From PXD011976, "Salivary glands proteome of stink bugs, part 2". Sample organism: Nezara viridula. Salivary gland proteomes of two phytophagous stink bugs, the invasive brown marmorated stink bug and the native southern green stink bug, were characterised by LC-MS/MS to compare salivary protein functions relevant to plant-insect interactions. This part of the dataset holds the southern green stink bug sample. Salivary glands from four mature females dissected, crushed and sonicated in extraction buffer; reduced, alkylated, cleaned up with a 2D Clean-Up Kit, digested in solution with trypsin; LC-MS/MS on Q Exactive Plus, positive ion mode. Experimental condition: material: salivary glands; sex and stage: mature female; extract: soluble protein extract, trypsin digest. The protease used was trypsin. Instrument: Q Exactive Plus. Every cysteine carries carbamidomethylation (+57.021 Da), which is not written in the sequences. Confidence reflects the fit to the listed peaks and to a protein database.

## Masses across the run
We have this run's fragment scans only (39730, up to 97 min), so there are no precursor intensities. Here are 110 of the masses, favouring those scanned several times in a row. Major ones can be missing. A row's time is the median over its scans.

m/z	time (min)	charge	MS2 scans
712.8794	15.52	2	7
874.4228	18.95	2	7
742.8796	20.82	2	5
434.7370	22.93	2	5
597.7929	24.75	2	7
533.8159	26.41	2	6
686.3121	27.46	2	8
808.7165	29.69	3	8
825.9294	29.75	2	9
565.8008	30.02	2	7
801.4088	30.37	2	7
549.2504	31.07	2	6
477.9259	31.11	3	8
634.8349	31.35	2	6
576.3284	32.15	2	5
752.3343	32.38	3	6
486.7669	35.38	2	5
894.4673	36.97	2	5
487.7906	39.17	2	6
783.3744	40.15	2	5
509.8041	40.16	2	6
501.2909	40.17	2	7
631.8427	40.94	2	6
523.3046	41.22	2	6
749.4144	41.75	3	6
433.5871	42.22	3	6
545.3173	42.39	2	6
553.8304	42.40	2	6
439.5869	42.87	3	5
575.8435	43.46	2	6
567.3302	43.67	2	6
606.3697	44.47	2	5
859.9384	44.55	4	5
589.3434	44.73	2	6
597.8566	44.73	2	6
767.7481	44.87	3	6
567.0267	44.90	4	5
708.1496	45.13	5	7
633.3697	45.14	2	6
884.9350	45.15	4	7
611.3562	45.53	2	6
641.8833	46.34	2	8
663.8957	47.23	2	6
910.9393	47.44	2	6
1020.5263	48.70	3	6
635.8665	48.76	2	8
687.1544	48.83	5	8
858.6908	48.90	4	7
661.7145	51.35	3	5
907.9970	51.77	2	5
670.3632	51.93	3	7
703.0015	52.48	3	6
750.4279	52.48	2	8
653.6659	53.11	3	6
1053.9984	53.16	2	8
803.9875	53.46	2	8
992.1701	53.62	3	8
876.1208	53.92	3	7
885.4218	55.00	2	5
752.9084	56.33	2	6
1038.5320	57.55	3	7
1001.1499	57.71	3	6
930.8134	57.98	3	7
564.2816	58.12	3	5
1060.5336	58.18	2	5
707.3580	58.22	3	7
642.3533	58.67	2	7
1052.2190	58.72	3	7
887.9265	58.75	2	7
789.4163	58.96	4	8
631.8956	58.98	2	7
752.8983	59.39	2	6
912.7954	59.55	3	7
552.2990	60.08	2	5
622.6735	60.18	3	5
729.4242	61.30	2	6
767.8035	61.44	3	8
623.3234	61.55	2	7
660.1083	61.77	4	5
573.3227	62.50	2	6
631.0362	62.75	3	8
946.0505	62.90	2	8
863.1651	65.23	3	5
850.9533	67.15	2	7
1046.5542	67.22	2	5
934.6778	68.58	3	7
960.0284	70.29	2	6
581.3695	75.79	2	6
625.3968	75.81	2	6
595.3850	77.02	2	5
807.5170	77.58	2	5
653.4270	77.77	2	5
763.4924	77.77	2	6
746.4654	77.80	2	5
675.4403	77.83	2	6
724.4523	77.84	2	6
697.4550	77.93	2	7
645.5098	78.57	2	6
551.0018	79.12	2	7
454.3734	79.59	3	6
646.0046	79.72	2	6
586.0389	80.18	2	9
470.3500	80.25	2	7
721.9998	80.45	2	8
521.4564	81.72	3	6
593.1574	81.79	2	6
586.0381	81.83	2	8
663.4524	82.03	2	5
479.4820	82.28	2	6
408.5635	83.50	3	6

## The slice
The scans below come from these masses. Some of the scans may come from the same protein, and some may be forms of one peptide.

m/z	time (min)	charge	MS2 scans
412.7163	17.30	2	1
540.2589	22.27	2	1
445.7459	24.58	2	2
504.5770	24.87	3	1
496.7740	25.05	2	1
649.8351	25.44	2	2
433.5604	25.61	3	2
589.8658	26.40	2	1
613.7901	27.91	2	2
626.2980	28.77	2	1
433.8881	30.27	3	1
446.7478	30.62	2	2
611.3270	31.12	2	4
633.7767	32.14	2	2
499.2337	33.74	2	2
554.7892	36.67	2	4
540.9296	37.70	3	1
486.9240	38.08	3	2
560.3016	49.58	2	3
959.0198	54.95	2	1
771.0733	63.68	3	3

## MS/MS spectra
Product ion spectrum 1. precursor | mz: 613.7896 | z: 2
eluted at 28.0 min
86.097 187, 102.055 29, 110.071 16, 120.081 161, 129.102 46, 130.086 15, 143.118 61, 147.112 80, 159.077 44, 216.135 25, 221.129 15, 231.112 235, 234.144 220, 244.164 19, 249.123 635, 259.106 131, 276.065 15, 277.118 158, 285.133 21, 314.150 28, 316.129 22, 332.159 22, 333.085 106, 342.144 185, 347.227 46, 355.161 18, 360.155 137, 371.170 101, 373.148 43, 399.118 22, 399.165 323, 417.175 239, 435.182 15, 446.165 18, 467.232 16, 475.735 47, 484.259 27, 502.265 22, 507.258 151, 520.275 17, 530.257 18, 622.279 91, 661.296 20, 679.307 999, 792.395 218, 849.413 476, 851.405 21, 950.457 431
Matched peaks: y1 +K (147.112) | y2 +S (234.144) | y3 +I (347.227) | y4 +C (507.258) | y5 +D (622.279) | y6 +G (679.307) | y7 +L (792.395) | y8 +G (849.413) | y9 +T (950.457) | y9 2+ (475.735) | b2 +EF (277.118) | b4 +TG (435.182) | y1-H2O (129.102) | y1-NH3 (130.086) | y2-H2O (216.135) | y6-H2O (661.296) | b2-H2O (259.106) | b3-H2O (360.155) | b4-H2O (417.175) | b5-H2O (530.257) | a1 (102.055) | a2 (249.123) | internal TG (159.077) | internal DC (276.065) | internal GDC (333.085) | immonium L/I (86.097) | immonium F (120.081)
Best candidate: EFTGLGDCISK
ID confidence: 0.99
From: ADP/ATP translocase (NEZAVI_LOCUS5503, A0A9P0EEV0)

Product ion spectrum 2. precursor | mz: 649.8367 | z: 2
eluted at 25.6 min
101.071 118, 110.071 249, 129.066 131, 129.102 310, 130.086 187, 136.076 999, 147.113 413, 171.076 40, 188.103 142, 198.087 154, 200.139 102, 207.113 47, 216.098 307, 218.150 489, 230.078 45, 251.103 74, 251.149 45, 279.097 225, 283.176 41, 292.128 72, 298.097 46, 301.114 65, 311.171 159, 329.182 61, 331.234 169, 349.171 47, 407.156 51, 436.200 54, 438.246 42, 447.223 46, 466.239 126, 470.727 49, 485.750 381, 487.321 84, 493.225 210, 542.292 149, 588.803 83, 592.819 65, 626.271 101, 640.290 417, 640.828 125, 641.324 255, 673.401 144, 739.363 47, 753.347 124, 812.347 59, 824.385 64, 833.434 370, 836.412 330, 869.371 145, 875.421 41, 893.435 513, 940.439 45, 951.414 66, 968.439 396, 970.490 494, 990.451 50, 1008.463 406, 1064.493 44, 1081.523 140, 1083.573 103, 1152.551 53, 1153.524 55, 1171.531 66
Matched peaks: y1 +K (147.113) | y2 +A (218.150) | y3 +I (331.234) | y5 +GV (487.321) | y6 +W (673.401) | y7 +C (833.434) | y8 +H (970.490) | y8 2+ (485.750) | y9 +I (1083.573) | y9 2+ (542.292) | y10 2+ +T (592.819) | b2 +NT (216.098) | b3 +I (329.182) | b4 +H (466.239) | b5 +C (626.271) | b6 +W (812.347) | b7 +G (869.371) | b8 +V (968.439) | b9 +I (1081.523) | b10 +A (1152.551) | y1-H2O (129.102) | y1-NH3 (130.086) | y2-H2O (200.139) | b2-H2O (198.087) | b3-H2O (311.171) | b8-NH3 (951.414) | b9-NH3 (1064.493) | a2 (188.103) | a4 (438.246) | a8 (940.439) | precursor-H2O 2+ (640.828) | precursor-NH3 2+ (641.324) | internal IH (251.149) | internal HC (298.097) | immonium H (110.071)
Best candidate: NTIHCWGVIAK
ID confidence: 0.99
From: ADP/ATP translocase (NEZAVI_LOCUS5503, A0A9P0EEV0)

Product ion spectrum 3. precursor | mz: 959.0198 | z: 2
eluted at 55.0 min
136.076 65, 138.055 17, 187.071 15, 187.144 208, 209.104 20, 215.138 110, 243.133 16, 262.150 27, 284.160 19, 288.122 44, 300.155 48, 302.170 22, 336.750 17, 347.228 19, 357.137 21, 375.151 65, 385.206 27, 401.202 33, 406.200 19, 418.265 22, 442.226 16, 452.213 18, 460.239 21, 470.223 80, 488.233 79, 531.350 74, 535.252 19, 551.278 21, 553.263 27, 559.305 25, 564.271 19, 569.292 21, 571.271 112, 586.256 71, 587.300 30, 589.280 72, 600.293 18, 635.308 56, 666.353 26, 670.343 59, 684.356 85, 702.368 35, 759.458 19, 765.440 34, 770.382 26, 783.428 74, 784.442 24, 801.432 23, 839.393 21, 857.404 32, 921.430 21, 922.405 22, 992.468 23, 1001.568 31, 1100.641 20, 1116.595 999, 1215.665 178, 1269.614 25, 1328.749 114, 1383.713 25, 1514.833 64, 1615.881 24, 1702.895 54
Matched peaks: y3 +SLK (347.228) | y4 +A (418.265) | y5 +L (531.350) | y7 +LD (759.458) | y10 +PME (1116.595) | y11 +V (1215.665) | y12 +L (1328.749) | y16 (1702.895) | b2 +TI (215.138) | b3 +S (302.170) | b5 +TG (460.239) | b6 +E (589.280) | b7 +L (702.368) | b8 +V (801.432) | b3-H2O (284.160) | b4-H2O (385.206) | b5-H2O (442.226) | b6-H2O (571.271) | b7-H2O (684.356) | b8-H2O (783.428) | a2 (187.144) | internal GE (187.071) | internal EL (243.133) | internal GEL (300.155) | internal STGE (375.151) | internal TGEL (401.202) | internal PMELD (586.256)
Best candidate: TISTGELVPMELDLASLK
ID confidence: 0.99
From: Uncharacterized protein (NEZAVI_LOCUS6409, A0A9P0H6H5)

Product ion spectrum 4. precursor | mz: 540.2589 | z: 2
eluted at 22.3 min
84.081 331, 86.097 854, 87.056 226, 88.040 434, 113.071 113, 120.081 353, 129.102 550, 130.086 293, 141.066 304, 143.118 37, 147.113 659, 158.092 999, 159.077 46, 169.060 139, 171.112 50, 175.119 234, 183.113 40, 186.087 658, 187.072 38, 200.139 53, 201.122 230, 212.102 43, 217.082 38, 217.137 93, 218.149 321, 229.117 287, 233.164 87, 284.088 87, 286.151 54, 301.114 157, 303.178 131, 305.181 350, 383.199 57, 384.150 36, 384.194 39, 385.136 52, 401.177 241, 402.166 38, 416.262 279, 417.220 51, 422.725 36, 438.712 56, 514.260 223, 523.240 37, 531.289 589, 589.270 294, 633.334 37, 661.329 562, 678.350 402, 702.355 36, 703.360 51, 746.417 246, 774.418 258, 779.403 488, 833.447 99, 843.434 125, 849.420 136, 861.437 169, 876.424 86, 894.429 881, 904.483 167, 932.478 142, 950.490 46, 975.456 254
Matched peaks: y1 +R (175.119) | y2 +Q (303.178) | y3 +I (416.262) | y4 +D (531.289) | y5 +F (678.350) | y6 +T (779.403) | y7 +D (894.429) | b2 +NA (186.087) | b3 +D (301.114) | y2-NH3 (286.151) | y4-NH3 (514.260) | y5-NH3 (661.329) | y7-H2O (876.424) | y7-H2O 2+ (438.712) | b2-NH3 (169.060) | b3-NH3 (284.088) | b4-H2O (384.150) | b4-NH3 (385.136) | a1 (87.056) | a2 (158.092) | internal AD-CO (159.077) | internal AD (187.072) | internal DI-CO (201.122) | internal DT (217.082) | internal DI (229.117) | immonium L/I (86.097) | immonium D (88.040) | immonium F (120.081)
Best candidate: NADTFDIQR
ID confidence: 0.99
From: Tumor suppressor candidate 3 (NEZAVI_LOCUS403, A0A9P0H0R4)
Probably co-isolated: REDIFISAK (2+), giving y1 (147.113) | y2 (218.149) | y3 (305.181) | b3 (401.177) | b6 (774.418) | b8 (932.478)

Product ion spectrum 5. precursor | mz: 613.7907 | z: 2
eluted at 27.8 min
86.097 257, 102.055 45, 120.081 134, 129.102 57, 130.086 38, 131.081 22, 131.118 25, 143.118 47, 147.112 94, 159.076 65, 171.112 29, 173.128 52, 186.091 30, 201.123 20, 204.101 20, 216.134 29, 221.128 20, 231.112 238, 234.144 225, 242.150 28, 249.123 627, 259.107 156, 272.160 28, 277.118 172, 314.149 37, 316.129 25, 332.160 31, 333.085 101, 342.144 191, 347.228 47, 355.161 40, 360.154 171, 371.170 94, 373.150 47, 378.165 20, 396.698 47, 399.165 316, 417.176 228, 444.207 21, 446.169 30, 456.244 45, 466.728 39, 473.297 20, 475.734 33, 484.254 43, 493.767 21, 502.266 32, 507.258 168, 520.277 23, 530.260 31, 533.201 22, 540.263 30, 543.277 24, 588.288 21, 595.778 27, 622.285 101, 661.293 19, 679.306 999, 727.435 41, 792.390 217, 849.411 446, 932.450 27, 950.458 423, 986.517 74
The same precursor as scan 1 and at about the same time. The peaks in common include scan 1's y3, y4, y5, y6, y7, y8, y9 and y9 2+.
Matched peaks: y1 +K (147.112) | y2 +S (234.144) | y3 +I (347.228) | y4 +C (507.258) | y5 +D (622.285) | y6 +G (679.306) | y7 +L (792.390) | y7 2+ (396.698) | y8 +G (849.411) | y9 +T (950.458) | y9 2+ (475.734) | b2 +EF (277.118) | b3 +T (378.165) | y1-H2O (129.102) | y1-NH3 (130.086) | y2-H2O (216.134) | y6-H2O (661.293) | y9-H2O (932.450) | y9-H2O 2+ (466.728) | y10-H2O 2+ (540.263) | b2-H2O (259.107) | b3-H2O (360.154) | b4-H2O (417.176) | b5-H2O (530.260) | a1 (102.055) | a2 (249.123) | internal TG-CO (131.081) | internal GL-CO (143.118) | internal TG (159.076) | internal GL (171.112) | internal IS-CO (173.128) | internal IS (201.123) | internal TGL (272.160) | internal GDC (333.085) | internal LGDC (446.169) | immonium L/I (86.097) | immonium F (120.081)
Best candidate: EFTGLGDCISK
ID confidence: 0.99
From: ADP/ATP translocase (NEZAVI_LOCUS5503, A0A9P0EEV0)

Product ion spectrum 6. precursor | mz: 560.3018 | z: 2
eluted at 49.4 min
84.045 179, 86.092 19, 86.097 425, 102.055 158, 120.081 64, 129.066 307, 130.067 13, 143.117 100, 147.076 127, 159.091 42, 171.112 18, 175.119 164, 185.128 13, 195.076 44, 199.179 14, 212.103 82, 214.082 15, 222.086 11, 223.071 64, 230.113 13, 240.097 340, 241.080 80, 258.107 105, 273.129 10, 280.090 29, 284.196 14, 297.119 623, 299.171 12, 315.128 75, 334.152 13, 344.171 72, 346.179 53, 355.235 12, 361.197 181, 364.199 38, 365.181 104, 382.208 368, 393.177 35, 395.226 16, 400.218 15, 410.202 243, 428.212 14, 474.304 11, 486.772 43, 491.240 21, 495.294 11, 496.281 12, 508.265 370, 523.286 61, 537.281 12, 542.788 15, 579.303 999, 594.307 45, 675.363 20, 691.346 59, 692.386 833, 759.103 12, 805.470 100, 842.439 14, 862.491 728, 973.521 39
Matched peaks: y1 +R (175.119) | y2 +W (361.197) | y3 +F (508.265) | y4 +A (579.303) | y5 +L (692.386) | y6 +L (805.470) | y7 +G (862.491) | b2 +EQ (258.107) | b3 +G (315.128) | b4 +L (428.212) | y2-NH3 (344.171) | y3-NH3 (491.240) | y5-NH3 (675.363) | y8-NH3 (973.521) | b2-H2O (240.097) | b2-NH3 (241.080) | b3-H2O (297.119) | b4-H2O (410.202) | b5-H2O (523.286) | a1 (102.055) | a2 (230.113) | a4 (400.218) | internal GL-CO (143.117) | internal GL (171.112) | internal LA (185.128) | internal GLL (284.196) | internal QGL (299.171) | internal FW (334.152) | internal GLLA (355.235) | immonium E-H2O (84.045) | immonium L/I (86.097) | immonium F (120.081) | immonium W (159.091)
Best candidate: EQGLLAFWR
ID confidence: 0.99
From: ADP/ATP translocase (NEZAVI_LOCUS5503, A0A9P0EEV0)

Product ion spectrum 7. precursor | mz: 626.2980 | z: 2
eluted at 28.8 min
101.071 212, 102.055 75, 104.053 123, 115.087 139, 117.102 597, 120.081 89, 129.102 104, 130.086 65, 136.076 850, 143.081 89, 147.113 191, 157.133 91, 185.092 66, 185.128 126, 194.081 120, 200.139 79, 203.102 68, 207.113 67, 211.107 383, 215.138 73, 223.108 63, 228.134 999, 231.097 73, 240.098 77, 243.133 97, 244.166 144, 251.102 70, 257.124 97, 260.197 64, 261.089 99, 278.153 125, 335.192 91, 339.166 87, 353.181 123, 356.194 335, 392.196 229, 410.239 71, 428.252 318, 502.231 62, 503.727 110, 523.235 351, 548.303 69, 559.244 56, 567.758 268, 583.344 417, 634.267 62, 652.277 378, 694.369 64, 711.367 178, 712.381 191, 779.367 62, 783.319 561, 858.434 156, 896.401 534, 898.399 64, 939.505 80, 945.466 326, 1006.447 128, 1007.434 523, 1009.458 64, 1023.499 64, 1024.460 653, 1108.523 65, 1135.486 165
Matched peaks: y1 +K (147.113) | y2 +M (278.153) | y3 +N (392.196) | y4 +M (523.235) | y5 +E (652.277) | y6 +M (783.319) | y7 +L (896.401) | y8 +Q (1024.460) | b2 +VQ (228.134) | b3 +Q (356.194) | y1-H2O (129.102) | y1-NH3 (130.086) | y5-H2O (634.267) | y8-H2O (1006.447) | y8-NH3 (1007.434) | y8-H2O 2+ (503.727) | y9-NH3 (1135.486) | y9-H2O 2+ (567.758) | b2-NH3 (211.107) | b3-NH3 (339.166) | a2 (200.139) | internal QQ (257.124) | internal ME (261.089) | internal QLME (502.231) | immonium Q (101.071) | immonium E (102.055) | immonium M (104.053)
Best candidate: VQQLMEMNMK
ID confidence: 0.99
From: Tumor suppressor candidate 3 (NEZAVI_LOCUS403, A0A9P0H0R4)

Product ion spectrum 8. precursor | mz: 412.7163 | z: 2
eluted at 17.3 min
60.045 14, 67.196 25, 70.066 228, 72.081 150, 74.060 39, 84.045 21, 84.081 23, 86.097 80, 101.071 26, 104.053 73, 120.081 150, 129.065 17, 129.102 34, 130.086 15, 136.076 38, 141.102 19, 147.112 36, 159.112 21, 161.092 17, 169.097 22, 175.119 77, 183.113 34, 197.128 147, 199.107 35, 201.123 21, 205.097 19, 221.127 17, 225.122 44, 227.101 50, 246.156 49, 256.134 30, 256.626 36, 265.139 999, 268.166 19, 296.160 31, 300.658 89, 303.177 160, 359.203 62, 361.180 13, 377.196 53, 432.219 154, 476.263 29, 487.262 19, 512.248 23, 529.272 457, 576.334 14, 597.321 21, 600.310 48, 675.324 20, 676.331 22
Matched peaks: y1 +R (175.119) | y2 +Q (303.177) | y3 +E (432.219) | y4 +P (529.272) | y4 2+ (265.139) | y5 +A (600.310) | y5 2+ (300.658) | b2 +[-17.0265]-QI (225.122) | b3 +A (296.160) | y4-NH3 (512.248) | y4-H2O 2+ (256.134) | y4-NH3 2+ (256.626) | a1 (84.045) | a2 (197.128) | a3 (268.166) | internal AP-CO (141.102) | internal AP (169.097) | internal PE-CO (199.107) | internal PE (227.101) | immonium P (70.066) | immonium L/I (86.097) | immonium Q (101.071)
Best candidate: [-17.0265]-QIAPEQR
ID confidence: 0.99
From: ADP/ATP translocase (NEZAVI_LOCUS5503, A0A9P0EEV0)

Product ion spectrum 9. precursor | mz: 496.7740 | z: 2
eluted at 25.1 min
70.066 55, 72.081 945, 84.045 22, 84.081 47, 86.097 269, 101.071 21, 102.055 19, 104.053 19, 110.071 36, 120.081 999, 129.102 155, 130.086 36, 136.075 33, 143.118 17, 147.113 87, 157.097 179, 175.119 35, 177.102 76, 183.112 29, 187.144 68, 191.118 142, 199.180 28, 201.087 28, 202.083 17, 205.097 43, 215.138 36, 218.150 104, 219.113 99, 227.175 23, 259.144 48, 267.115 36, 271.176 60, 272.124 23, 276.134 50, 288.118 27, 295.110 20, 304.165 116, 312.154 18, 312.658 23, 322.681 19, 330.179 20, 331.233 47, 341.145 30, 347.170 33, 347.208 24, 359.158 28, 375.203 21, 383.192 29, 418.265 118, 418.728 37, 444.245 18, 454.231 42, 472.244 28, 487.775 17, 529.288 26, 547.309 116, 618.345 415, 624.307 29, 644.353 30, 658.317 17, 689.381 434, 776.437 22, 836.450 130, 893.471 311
Matched peaks: y1 +K (147.113) | y2 +A (218.150) | y3 +I (331.233) | y4 +S (418.265) | y5 +E (547.309) | y6 +A (618.345) | y7 +A (689.381) | y8 +F (836.450) | y8 2+ (418.728) | y9 +G (893.471) | b2 +VG (157.097) | b3 +F (304.165) | b4 +A (375.203) | y1-NH3 (130.086) | a2 (129.102) | a4 (347.208) | internal GF-CO (177.102) | internal FA-CO (191.118) | internal AE (201.087) | internal GF (205.097) | internal FA (219.113) | internal AAE (272.124) | internal GFA (276.134) | internal AES (288.118) | internal GFAA (347.170) | internal AAES (359.158) | immonium V (72.081) | immonium E-H2O (84.045) | immonium K-NH3 (84.081) | immonium L/I (86.097) | immonium E (102.055) | immonium F (120.081)
Best candidate: VGFAAESIAK
ID confidence: 0.99
From: Tumor suppressor candidate 3 (NEZAVI_LOCUS403, A0A9P0H0R4)

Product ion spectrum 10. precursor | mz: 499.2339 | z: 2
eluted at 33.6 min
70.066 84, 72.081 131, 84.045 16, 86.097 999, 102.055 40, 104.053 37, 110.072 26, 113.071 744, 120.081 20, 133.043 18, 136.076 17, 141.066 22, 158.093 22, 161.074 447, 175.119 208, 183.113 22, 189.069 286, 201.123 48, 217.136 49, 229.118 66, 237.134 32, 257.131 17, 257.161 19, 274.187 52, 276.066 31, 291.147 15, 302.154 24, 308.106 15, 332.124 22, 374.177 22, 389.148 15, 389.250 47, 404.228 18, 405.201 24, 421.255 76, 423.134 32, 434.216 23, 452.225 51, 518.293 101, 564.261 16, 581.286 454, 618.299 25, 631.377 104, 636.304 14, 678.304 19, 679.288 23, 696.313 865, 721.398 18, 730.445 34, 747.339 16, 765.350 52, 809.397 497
Matched peaks: y1 +R (175.119) | y2 +V (274.187) | y3 +F (421.255) | y4 +C (581.286) | y4 2+ (291.147) | y5 +D (696.313) | y6 +I (809.397) | y6 2+ (405.201) | b2 +GM (189.069) | b3 +I (302.154) | y1-NH3 (158.093) | y2-NH3 (257.161) | y3-NH3 (404.228) | y4-NH3 (564.261) | y5-H2O (678.304) | y5-NH3 (679.288) | a2 (161.074) | internal ID-CO (201.123) | internal ID (229.118) | internal DC (276.066) | internal CF (308.106) | internal IDC (389.148) | internal DCF (423.134) | immonium V (72.081) | immonium L/I (86.097) | immonium M (104.053) | immonium F (120.081) | immonium C(cam) (133.043)
Best candidate: GMIDCFVR
ID confidence: 0.99
From: ADP/ATP translocase (NEZAVI_LOCUS5503, A0A9P0EEV0)

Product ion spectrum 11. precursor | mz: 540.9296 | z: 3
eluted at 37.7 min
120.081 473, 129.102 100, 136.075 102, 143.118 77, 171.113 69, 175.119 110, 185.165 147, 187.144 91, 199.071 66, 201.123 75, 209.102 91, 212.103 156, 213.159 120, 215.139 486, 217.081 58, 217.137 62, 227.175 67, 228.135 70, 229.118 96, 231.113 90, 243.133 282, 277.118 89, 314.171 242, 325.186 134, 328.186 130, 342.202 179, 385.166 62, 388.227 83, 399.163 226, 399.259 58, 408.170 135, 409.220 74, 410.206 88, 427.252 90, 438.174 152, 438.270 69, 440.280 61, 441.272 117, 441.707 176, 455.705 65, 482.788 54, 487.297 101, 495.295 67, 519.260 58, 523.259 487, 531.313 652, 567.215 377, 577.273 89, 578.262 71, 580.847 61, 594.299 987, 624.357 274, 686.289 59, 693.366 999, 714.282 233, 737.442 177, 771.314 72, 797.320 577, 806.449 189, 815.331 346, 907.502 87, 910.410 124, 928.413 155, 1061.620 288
Matched peaks: y1 +R (175.119) | y3 +SF (409.220) | y4 +N (523.259) | y5 +A (594.299) | y6 +V (693.366) | y7 +I (806.449) | y8 +T (907.502) | b2 +HA (209.102) | b4 +ND (438.174) | b5 +E (567.215) | b6 +F (714.282) | b7 +T (815.331) | b7 2+ (408.170) | b8 +I (928.413) | y5-NH3 (577.273) | b7-H2O (797.320) | b7-H2O 2+ (399.163) | b8-H2O (910.410) | b8-H2O 2+ (455.705) | a6 (686.289) | internal VA-CO (143.118) | internal VA (171.113) | internal IV-CO (185.165) | internal TI-CO (187.144) | internal IV (213.159) | internal TI (215.139) | internal EF (277.118) | immonium F (120.081)
Best candidate: HANDEFTIVANSFR
ID confidence: 0.99
From: Tumor suppressor candidate 3 (NEZAVI_LOCUS403, A0A9P0H0R4)

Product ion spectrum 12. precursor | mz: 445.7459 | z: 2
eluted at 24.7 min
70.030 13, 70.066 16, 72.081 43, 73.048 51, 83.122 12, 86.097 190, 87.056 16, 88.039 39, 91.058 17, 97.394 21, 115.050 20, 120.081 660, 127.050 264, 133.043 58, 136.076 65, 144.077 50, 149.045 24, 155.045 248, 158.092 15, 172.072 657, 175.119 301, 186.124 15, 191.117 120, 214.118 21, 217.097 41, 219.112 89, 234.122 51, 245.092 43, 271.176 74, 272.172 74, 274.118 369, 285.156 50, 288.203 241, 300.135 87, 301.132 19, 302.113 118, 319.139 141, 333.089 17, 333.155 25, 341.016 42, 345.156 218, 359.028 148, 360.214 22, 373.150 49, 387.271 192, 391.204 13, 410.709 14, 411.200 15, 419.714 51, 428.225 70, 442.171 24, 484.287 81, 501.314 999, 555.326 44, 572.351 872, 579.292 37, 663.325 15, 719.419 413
Matched peaks: y1 +R (175.119) | y2 +I (288.203) | y3 +V (387.271) | y4 +N (501.314) | y5 +A (572.351) | y6 +F (719.419) | y6 2+ (360.214) | b2 +GN (172.072) | b3 +F (319.139) | y1-NH3 (158.092) | y2-NH3 (271.176) | y4-NH3 (484.287) | y5-NH3 (555.326) | b2-NH3 (155.045) | b3-H2O (301.132) | b3-NH3 (302.113) | b4-NH3 (373.150) | a2 (144.077) | internal NV-CO (186.124) | internal FA-CO (191.117) | internal NV (214.118) | internal FA (219.112) | internal ANV (285.156) | internal NFA (333.155) | immonium V (72.081) | immonium L/I (86.097) | immonium N (87.056) | immonium F (120.081)
Best candidate: GNFANVIR
ID confidence: 0.99
From: ADP/ATP translocase (NEZAVI_LOCUS5503, A0A9P0EEV0)

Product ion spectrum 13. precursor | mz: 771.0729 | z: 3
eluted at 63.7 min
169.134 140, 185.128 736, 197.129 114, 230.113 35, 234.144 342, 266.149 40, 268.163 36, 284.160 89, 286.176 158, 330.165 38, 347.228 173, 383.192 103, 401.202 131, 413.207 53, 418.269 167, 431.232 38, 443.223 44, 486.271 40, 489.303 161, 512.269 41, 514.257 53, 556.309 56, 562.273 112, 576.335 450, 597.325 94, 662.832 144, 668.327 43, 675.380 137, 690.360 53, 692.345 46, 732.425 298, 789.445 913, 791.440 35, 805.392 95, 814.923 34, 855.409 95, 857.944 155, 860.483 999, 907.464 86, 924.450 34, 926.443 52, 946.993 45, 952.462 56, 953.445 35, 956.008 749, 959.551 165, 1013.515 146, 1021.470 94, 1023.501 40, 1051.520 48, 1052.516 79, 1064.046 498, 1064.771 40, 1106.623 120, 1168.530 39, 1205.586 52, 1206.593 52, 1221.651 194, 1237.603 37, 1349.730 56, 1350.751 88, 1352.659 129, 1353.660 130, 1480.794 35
Matched peaks: y2 +SK (234.144) | y3 +I (347.228) | y4 +A (418.269) | y5 +A (489.303) | y6 +S (576.335) | y8 +GV (732.425) | y9 +G (789.445) | y10 +A (860.483) | y11 +V (959.551) | y12 +F (1106.623) | y13 +D (1221.651) | y14 +K (1349.730) | y14 2+ (675.380) | y15 +M (1480.794) | y17 2+ +SF (857.944) | y19 2+ +PV (956.008) | y20 2+ +D (1013.515) | y21 2+ +T (1064.046) | b2 +AI (185.128) | b3 +T (286.176) | b4 +D (401.202) | b6 +PV (597.325) | b11 (1205.586) | b12 +F (1352.659) | y19-H2O 2+ (946.993) | b3-H2O (268.163) | b4-H2O (383.192) | internal PV-CO (169.134) | internal PV (197.129) | internal SAA (230.113) | internal PVS-H2O (266.149) | internal PVS (284.160) | internal ITD (330.165) | internal PVSFM (562.273) | internal PVSFMK (690.360) | b11 isotope (1206.593) | b12 isotope (1353.660)
Best candidate: AITDPVSFMKDFVAGGVSAAISK
ID confidence: 0.99
From: ADP/ATP translocase (NEZAVI_LOCUS5503, A0A9P0EEV0)

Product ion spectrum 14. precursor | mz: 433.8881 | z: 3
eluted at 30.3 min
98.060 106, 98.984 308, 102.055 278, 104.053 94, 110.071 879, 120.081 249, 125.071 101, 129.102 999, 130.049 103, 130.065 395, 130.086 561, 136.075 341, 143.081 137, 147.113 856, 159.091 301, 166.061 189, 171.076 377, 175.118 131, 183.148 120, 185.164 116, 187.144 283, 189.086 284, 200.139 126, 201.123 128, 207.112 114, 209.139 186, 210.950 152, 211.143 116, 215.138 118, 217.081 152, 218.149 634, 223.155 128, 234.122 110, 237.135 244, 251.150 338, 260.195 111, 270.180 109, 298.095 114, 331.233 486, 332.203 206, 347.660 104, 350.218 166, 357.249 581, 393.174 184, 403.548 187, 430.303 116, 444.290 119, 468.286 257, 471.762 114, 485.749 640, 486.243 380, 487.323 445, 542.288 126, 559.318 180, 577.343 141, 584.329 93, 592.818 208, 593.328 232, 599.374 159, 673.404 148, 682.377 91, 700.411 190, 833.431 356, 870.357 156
Relative to scan 2, this peptide measures about 0.98 Da heavier. Recurring here: scan 2's y2, y3, y5, y6, y7, y8 2+, y9 2+ and y10 2+. Shifted by that mass: that scan's b2 to 217.081, b7 to 870.357.
Matched peaks: y1 +K (147.113) | y2 +A (218.149) | y3 +I (331.233) | y4 +V (430.303) | y5 +G (487.323) | y6 +W (673.404) | y7 +C (833.431) | y8 2+ +H (485.749) | y9 2+ +I (542.288) | y10 2+ +T (592.818) | b2 +N[+0.9840]T (217.081) | b7 (870.357) | y1-H2O (129.102) | y1-NH3 (130.086) | y2-H2O (200.139) | y2-NH3 (201.123) | a2 (189.086) | internal TI-CO (187.144) | internal TI (215.138) | internal IH-CO (223.155) | internal IH (251.150) | internal GVI (270.180) | internal HC (298.095) | immonium H (110.071) | immonium W (159.091)
Best candidate: N[+0.9840]TIHCWGVIAK
ID confidence: 0.98
From: ADP/ATP translocase (NEZAVI_LOCUS5503, A0A9P0EEV0)

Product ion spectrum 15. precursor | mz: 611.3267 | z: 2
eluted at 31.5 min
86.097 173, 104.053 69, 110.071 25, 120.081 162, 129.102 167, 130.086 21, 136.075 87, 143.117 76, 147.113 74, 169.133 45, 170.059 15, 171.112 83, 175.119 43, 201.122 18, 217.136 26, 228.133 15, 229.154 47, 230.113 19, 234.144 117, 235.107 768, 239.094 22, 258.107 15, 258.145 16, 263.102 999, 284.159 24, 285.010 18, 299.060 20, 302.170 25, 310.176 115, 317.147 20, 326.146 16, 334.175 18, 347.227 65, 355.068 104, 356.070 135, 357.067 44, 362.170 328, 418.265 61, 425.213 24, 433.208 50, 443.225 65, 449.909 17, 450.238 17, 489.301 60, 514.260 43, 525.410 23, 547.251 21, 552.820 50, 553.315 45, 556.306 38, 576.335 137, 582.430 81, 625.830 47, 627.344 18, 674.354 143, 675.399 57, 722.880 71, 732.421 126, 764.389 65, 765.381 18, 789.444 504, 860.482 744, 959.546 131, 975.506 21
Relative to scan 13, the neutral mass is about 1089.56 Da lighter. The peaks in common include that scan's y3, y4, y5, y6, y8, y9, y10 and y11. Moved by the same mass: that scan's b12 to 263.102 (b2 here).
Matched peaks: y1 +K (147.113) | y2 +S (234.144) | y3 +I (347.227) | y4 +A (418.265) | y5 +A (489.301) | y6 +S (576.335) | y7 +V (675.399) | y8 +G (732.421) | y9 +G (789.444) | y10 +A (860.482) | y11 +V (959.546) | b2 +DF (263.102) | b3 +V (362.170) | b4 +A (433.208) | b6 +GG (547.251) | y1-H2O (129.102) | y1-NH3 (130.086) | a2 (235.107) | a3 (334.175) | internal VA-CO (143.117) | internal VA (171.112) | internal IS (201.122) | internal VAG (228.133) | internal SAA (230.113) | internal VSA (258.145) | immonium L/I (86.097) | immonium F (120.081)
Best candidate: DFVAGGVSAAISK
ID confidence: 0.99
From: ADP/ATP translocase (NEZAVI_LOCUS5503, A0A9P0EEV0)

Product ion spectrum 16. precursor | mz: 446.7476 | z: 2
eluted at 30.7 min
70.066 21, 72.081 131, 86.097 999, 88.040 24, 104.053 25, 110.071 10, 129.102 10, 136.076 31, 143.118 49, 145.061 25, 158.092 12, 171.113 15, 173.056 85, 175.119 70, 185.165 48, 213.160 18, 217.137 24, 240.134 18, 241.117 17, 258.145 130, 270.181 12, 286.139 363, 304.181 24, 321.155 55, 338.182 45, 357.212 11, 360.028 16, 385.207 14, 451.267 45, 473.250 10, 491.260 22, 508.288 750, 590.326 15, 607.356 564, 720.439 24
Matched peaks: y1 +R (175.119) | y2 +Y (338.182) | y3 +L (451.267) | y4 +G (508.288) | y5 +V (607.356) | y5 2+ (304.181) | y6 +L (720.439) | b2 +DG (173.056) | b3 +L (286.139) | b4 +V (385.207) | y1-NH3 (158.092) | y2-NH3 (321.155) | y4-NH3 (491.260) | y5-NH3 (590.326) | a1 (88.040) | a2 (145.061) | a3 (258.145) | a4 (357.212) | internal GL-CO (143.118) | internal GL (171.113) | internal LV-CO (185.165) | internal LV (213.160) | internal GLV (270.181) | immonium V (72.081) | immonium L/I (86.097) | immonium Y (136.076)
Best candidate: DGLVGLYR
ID confidence: 0.80
Not ruled out: DGIVGLYR, 0.20
From: ADP/ATP translocase (NEZAVI_LOCUS5503, A0A9P0EEV0)

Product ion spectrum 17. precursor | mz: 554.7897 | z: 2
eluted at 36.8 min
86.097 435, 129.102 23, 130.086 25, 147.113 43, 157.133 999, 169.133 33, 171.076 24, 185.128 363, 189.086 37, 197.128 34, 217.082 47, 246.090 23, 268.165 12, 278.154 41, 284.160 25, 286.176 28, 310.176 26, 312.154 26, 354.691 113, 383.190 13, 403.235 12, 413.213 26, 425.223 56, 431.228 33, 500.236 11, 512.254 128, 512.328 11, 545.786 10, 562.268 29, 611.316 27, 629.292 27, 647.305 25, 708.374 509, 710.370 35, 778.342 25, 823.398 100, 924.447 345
Relative to scan 13, the neutral mass is about 1202.63 Da lighter. Recurring here: that scan's b2 and b3. Shifted by that mass, divided by the ion's charge: scan 13's y15 to 278.154 (y2 here), y19 2+ to 354.691 (y6 2+ here).
Matched peaks: y1 +K (147.113) | y2 +M (278.154) | y3 +F (425.223) | y4 +S (512.254) | y5 +V (611.316) | y6 +P (708.374) | y6 2+ (354.691) | y7 +D (823.398) | y8 +T (924.447) | b2 +AI (185.128) | b3 +T (286.176) | y1-H2O (129.102) | y1-NH3 (130.086) | b3-H2O (268.165) | b4-H2O (383.190) | a2 (157.133) | precursor-H2O 2+ (545.786) | internal PV-CO (169.133) | internal TD-CO (189.086) | internal PV (197.128) | internal TD (217.082) | internal PVS (284.160) | internal DPV (312.154) | internal PVSF (431.228) | internal PVSFM (562.268) | immonium L/I (86.097)
Best candidate: AITDPVSFMK
ID confidence: 0.99
From: ADP/ATP translocase (NEZAVI_LOCUS5503, A0A9P0EEV0)

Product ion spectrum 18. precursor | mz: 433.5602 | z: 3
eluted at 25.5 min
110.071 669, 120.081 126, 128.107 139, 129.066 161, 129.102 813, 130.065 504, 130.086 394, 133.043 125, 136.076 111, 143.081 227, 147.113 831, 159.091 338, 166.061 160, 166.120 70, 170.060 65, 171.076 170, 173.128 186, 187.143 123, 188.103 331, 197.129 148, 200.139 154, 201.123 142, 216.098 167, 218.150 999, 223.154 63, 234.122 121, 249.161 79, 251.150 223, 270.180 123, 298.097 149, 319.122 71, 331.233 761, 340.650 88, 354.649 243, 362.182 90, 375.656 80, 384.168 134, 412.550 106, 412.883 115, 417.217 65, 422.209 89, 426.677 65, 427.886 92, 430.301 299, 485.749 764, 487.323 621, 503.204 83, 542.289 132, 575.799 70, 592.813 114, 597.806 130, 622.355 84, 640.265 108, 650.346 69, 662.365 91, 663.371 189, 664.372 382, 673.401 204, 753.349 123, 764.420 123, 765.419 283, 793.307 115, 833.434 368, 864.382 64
Same neutral mass as scan 2, at another charge and at about the same time. The peaks in common include scan 2's y2, y3, y5, y6, y7, y8 2+, y9 2+ and y10 2+.
Matched peaks: y1 +K (147.113) | y2 +A (218.150) | y3 +I (331.233) | y3 2+ (166.120) | y4 +V (430.301) | y5 +G (487.323) | y6 +W (673.401) | y7 +C (833.434) | y7 2+ (417.217) | y8 2+ +H (485.749) | y9 2+ +I (542.289) | y10 2+ +T (592.813) | b2 +NT (216.098) | y1-H2O (129.102) | y1-NH3 (130.086) | y2-H2O (200.139) | y2-NH3 (201.123) | b7-NH3 2+ (426.677) | a2 (188.103) | precursor-NH3 3+ (427.886) | internal IH-CO (223.154) | internal IH (251.150) | internal GVI (270.180) | internal HC (298.097) | internal CWGV (503.204) | immonium H (110.071) | immonium C(cam) (133.043) | immonium W (159.091)
Best candidate: NTIHCWGVIAK
ID confidence: 0.99
From: ADP/ATP translocase (NEZAVI_LOCUS5503, A0A9P0EEV0)

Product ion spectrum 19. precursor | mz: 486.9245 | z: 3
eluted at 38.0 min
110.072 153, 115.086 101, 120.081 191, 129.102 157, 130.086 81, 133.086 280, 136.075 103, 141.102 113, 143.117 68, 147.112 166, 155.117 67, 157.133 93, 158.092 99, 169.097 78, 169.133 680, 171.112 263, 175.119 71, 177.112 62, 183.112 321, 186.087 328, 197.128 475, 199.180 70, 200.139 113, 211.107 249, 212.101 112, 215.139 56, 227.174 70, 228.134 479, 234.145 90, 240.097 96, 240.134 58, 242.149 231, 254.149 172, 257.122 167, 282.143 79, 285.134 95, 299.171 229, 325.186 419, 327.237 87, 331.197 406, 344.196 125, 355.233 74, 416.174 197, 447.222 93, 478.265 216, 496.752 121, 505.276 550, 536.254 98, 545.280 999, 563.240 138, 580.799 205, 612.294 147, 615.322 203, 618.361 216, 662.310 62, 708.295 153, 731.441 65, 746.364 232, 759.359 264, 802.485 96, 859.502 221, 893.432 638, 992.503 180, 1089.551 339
Matched peaks: y1 +K (147.112) | y2 +S (234.145) | y3 +P (331.197) | y4 +F (478.265) | y5 +H (615.322) | y6 +M (746.364) | y7 +F (893.432) | y7 2+ (447.222) | y8 +V (992.503) | y8 2+ (496.752) | y9 +P (1089.551) | y9 2+ (545.280) | y10 2+ +A (580.799) | b2 +LN (228.134) | b3 +A (299.171) | y1-H2O (129.102) | y1-NH3 (130.086) | b2-NH3 (211.107) | b3-NH3 (282.143) | a2 (200.139) | internal AP-CO (141.102) | internal NA-CO (158.092) | internal AP (169.097) | internal PV-CO (169.133) | internal NA (186.087) | internal PV (197.128) | internal AAP (240.134) | internal NAA (257.122) | internal HF (285.134) | internal PVF (344.196) | internal FMH (416.174) | internal FMHF (563.240) | internal PVFMH (612.294) | internal PVFMHF (759.359) | immonium H (110.072) | immonium F (120.081)
Best candidate: LNAAPVFMHFPSK
ID confidence: 0.99
From: Tumor suppressor candidate 3 (NEZAVI_LOCUS403, A0A9P0H0R4)
Probably co-isolated: LGAIIPNFK (2+), giving b2 (171.112) | b3 (242.149) | b4 (355.233) | y4 (505.276) | y5 (618.361) | y6 (731.441) | y7 (802.485) | y8 (859.502)

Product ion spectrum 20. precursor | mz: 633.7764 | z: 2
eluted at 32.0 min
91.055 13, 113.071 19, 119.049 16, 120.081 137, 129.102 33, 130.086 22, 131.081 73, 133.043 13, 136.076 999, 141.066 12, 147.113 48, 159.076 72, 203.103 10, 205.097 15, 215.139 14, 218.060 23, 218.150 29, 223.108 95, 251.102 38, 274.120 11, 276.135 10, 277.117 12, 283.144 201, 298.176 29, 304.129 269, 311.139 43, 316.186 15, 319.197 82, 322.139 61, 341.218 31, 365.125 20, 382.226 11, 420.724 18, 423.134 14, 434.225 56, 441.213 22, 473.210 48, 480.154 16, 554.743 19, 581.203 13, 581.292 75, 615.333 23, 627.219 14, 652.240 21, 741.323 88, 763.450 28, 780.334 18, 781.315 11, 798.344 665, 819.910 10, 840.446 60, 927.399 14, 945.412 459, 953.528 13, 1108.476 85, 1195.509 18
Matched peaks: y1 +K (147.113) | y2 +A (218.150) | y3 +T (319.197) | y4 +D (434.225) | y5 +F (581.292) | y6 +C (741.323) | y7 +G (798.344) | y8 +F (945.412) | y8 2+ (473.210) | y9 +Y (1108.476) | y9 2+ (554.743) | y10 +S (1195.509) | b2 +AS (159.076) | b3 +Y (322.139) | y1-H2O (129.102) | y1-NH3 (130.086) | y7-H2O (780.334) | y7-NH3 (781.315) | y8-H2O (927.399) | b2-H2O (141.066) | b3-H2O (304.129) | a2 (131.081) | internal FG (205.097) | internal GC (218.060) | internal SY-CO (223.108) | internal SY (251.102) | internal YF-CO (283.144) | internal YF (311.139) | internal FGC (365.125) | internal CFD (423.134) | internal GCFD (480.154) | immonium F (120.081) | immonium C(cam) (133.043) | immonium Y (136.076)
Best candidate: ASYFGCFDTAK
ID confidence: 0.99
From: ADP/ATP translocase (NEZAVI_LOCUS5503, A0A9P0EEV0)

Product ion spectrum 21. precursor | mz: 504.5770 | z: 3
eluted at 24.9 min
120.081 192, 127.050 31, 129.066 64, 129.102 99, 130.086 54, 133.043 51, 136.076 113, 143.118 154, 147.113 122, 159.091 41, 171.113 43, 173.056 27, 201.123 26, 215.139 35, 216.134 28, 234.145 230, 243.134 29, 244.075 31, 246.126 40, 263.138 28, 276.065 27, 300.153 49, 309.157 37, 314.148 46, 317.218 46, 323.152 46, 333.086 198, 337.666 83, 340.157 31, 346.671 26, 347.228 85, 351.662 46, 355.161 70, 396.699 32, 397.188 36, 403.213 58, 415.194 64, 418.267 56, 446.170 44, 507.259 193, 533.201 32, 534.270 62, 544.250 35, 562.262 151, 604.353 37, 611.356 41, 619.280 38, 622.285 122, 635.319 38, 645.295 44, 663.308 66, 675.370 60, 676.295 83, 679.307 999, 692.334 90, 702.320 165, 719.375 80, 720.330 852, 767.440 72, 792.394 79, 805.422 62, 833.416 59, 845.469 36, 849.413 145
Relative to scan 5, the neutral mass is about 285.14 Da heavier. Recurring here: scan 5's y2, y3, y4, y5, y6, y7, y7 2+ and y8. Moved by the same mass: that scan's b2 to 562.262 (b4 here), b3 to 663.308 (b5 here).
Matched peaks: y1 +K (147.113) | y2 +S (234.145) | y3 +I (347.228) | y4 +C (507.259) | y5 +D (622.285) | y6 +G (679.307) | y6 2+ (340.157) | y7 +L (792.394) | y7 2+ (396.699) | y8 +G (849.413) | b3 +ERE (415.194) | b4 +F (562.262) | b5 +T (663.308) | b6 +G (720.330) | b7 +L (833.416) | y1-H2O (129.102) | y1-NH3 (130.086) | y2-H2O (216.134) | b4-H2O (544.250) | b5-H2O (645.295) | b5-H2O 2+ (323.152) | b6-H2O (702.320) | b6-H2O 2+ (351.662) | a4 (534.270) | a6 (692.334) | a7 (805.422) | internal GL-CO (143.118) | internal GL (171.113) | internal GD (173.056) | internal IS (201.123) | internal DC (276.065) | internal GDC (333.086) | internal LGDC (446.170) | immonium F (120.081) | immonium C(cam) (133.043)
Best candidate: EREFTGLGDCISK
ID confidence: 0.99
From: ADP/ATP translocase (NEZAVI_LOCUS5503, A0A9P0EEV0)

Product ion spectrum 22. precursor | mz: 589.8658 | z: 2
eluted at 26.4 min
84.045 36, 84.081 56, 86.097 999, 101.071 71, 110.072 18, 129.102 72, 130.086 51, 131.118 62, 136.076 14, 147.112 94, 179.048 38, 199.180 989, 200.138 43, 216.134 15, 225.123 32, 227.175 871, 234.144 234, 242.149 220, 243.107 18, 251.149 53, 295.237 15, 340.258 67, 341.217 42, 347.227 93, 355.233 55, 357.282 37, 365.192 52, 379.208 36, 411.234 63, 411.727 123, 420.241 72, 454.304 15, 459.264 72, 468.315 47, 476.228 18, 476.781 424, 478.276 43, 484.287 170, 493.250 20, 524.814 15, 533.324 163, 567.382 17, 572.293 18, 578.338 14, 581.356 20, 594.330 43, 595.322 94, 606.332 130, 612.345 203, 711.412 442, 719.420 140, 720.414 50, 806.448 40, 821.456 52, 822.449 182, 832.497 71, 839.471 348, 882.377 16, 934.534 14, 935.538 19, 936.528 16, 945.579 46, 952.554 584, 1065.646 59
Matched peaks: y1 +K (147.112) | y2 +S (234.144) | y3 +I (347.227) | y4 +H (484.287) | y5 +Q (612.345) | y6 +V (711.412) | y7 +Q (839.471) | y7 2+ (420.241) | y8 +L (952.554) | y8 2+ (476.781) | y9 +L (1065.646) | y9 2+ (533.324) | b2 +LL (227.175) | b3 +L (340.258) | b4 +Q (468.315) | b5 +V (567.382) | b7 +QH (832.497) | b8 +I (945.579) | y1-H2O (129.102) | y1-NH3 (130.086) | y2-H2O (216.134) | y5-H2O (594.330) | y5-NH3 (595.322) | y7-H2O (821.456) | y7-NH3 (822.449) | y7-H2O 2+ (411.234) | y7-NH3 2+ (411.727) | y9-NH3 2+ (524.814) | a2 (199.180) | precursor-NH3 2+ (581.356) | internal LQ (242.149) | internal HI (251.149) | internal LQV (341.217) | internal LLQ (355.233) | internal VQH (365.192) | internal QHI (379.208) | internal LLQV (454.304) | internal VQHI (478.276) | internal QVQH (493.250) | immonium Q-NH3 (84.045) | immonium K-NH3 (84.081) | immonium L/I (86.097) | immonium Q (101.071) | immonium H (110.072)
Best candidate: LLLQVQHISK
ID confidence: 0.80
Not ruled out: LILQVQHISK, 0.20
From: ADP/ATP translocase (NEZAVI_LOCUS5503, A0A9P0EEV0)

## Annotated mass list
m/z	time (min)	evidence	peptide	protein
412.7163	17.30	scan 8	[-17.0265]-QIAPEQR	ADP/ATP translocase (A0A9P0EEV0)
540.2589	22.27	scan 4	NADTFDIQR	Tumor suppressor candidate 3 (A0A9P0H0R4)
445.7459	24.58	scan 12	GNFANVIR	ADP/ATP translocase (A0A9P0EEV0)
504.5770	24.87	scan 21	EREFTGLGDCISK	ADP/ATP translocase (A0A9P0EEV0)
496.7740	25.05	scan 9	VGFAAESIAK	Tumor suppressor candidate 3 (A0A9P0H0R4)
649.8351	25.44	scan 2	NTIHCWGVIAK	ADP/ATP translocase (A0A9P0EEV0)
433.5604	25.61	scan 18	NTIHCWGVIAK	ADP/ATP translocase (A0A9P0EEV0)
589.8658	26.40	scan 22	LLLQVQHISK (I or L uncertain)	ADP/ATP translocase (A0A9P0EEV0)
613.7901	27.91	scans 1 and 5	EFTGLGDCISK	ADP/ATP translocase (A0A9P0EEV0)
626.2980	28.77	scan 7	VQQLMEMNMK	Tumor suppressor candidate 3 (A0A9P0H0R4)
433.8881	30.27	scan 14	N[+0.9840]TIHCWGVIAK	ADP/ATP translocase (A0A9P0EEV0)
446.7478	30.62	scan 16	DGLVGLYR (I or L uncertain)	ADP/ATP translocase (A0A9P0EEV0)
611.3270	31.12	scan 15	DFVAGGVSAAISK	ADP/ATP translocase (A0A9P0EEV0)
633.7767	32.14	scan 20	ASYFGCFDTAK	ADP/ATP translocase (A0A9P0EEV0)
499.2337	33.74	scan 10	GMIDCFVR	ADP/ATP translocase (A0A9P0EEV0)
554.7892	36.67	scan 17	AITDPVSFMK	ADP/ATP translocase (A0A9P0EEV0)
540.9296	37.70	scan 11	HANDEFTIVANSFR	Tumor suppressor candidate 3 (A0A9P0H0R4)
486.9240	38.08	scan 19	LNAAPVFMHFPSK	Tumor suppressor candidate 3 (A0A9P0H0R4)
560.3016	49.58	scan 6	EQGLLAFWR	ADP/ATP translocase (A0A9P0EEV0)
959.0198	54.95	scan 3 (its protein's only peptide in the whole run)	TISTGELVPMELDLASLK	Uncharacterized protein (A0A9P0H6H5) (rests on one peptide)
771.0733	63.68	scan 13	AITDPVSFMKDFVAGGVSAAISK	ADP/ATP translocase (A0A9P0EEV0)

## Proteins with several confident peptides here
- Scans 1, 2, 5, 6, 8, 10, 12, 13, 14, 15, 16, 17, 18, 20, 21 and 22: 13 peptides of ADP/ATP translocase (NEZAVI_LOCUS5503, A0A9P0EEV0). These scans cover residues 4-26, 37-53, 56-63, 67-83, 154-166, 171-178, 192-202 and 256-266 of its 302 residues.
- Scans 4, 7, 9, 11 and 19: 5 peptides of Tumor suppressor candidate 3 (NEZAVI_LOCUS403, A0A9P0H0R4). These scans cover residues 33-42, 84-97, 125-137 and 142-160 of its 325 residues.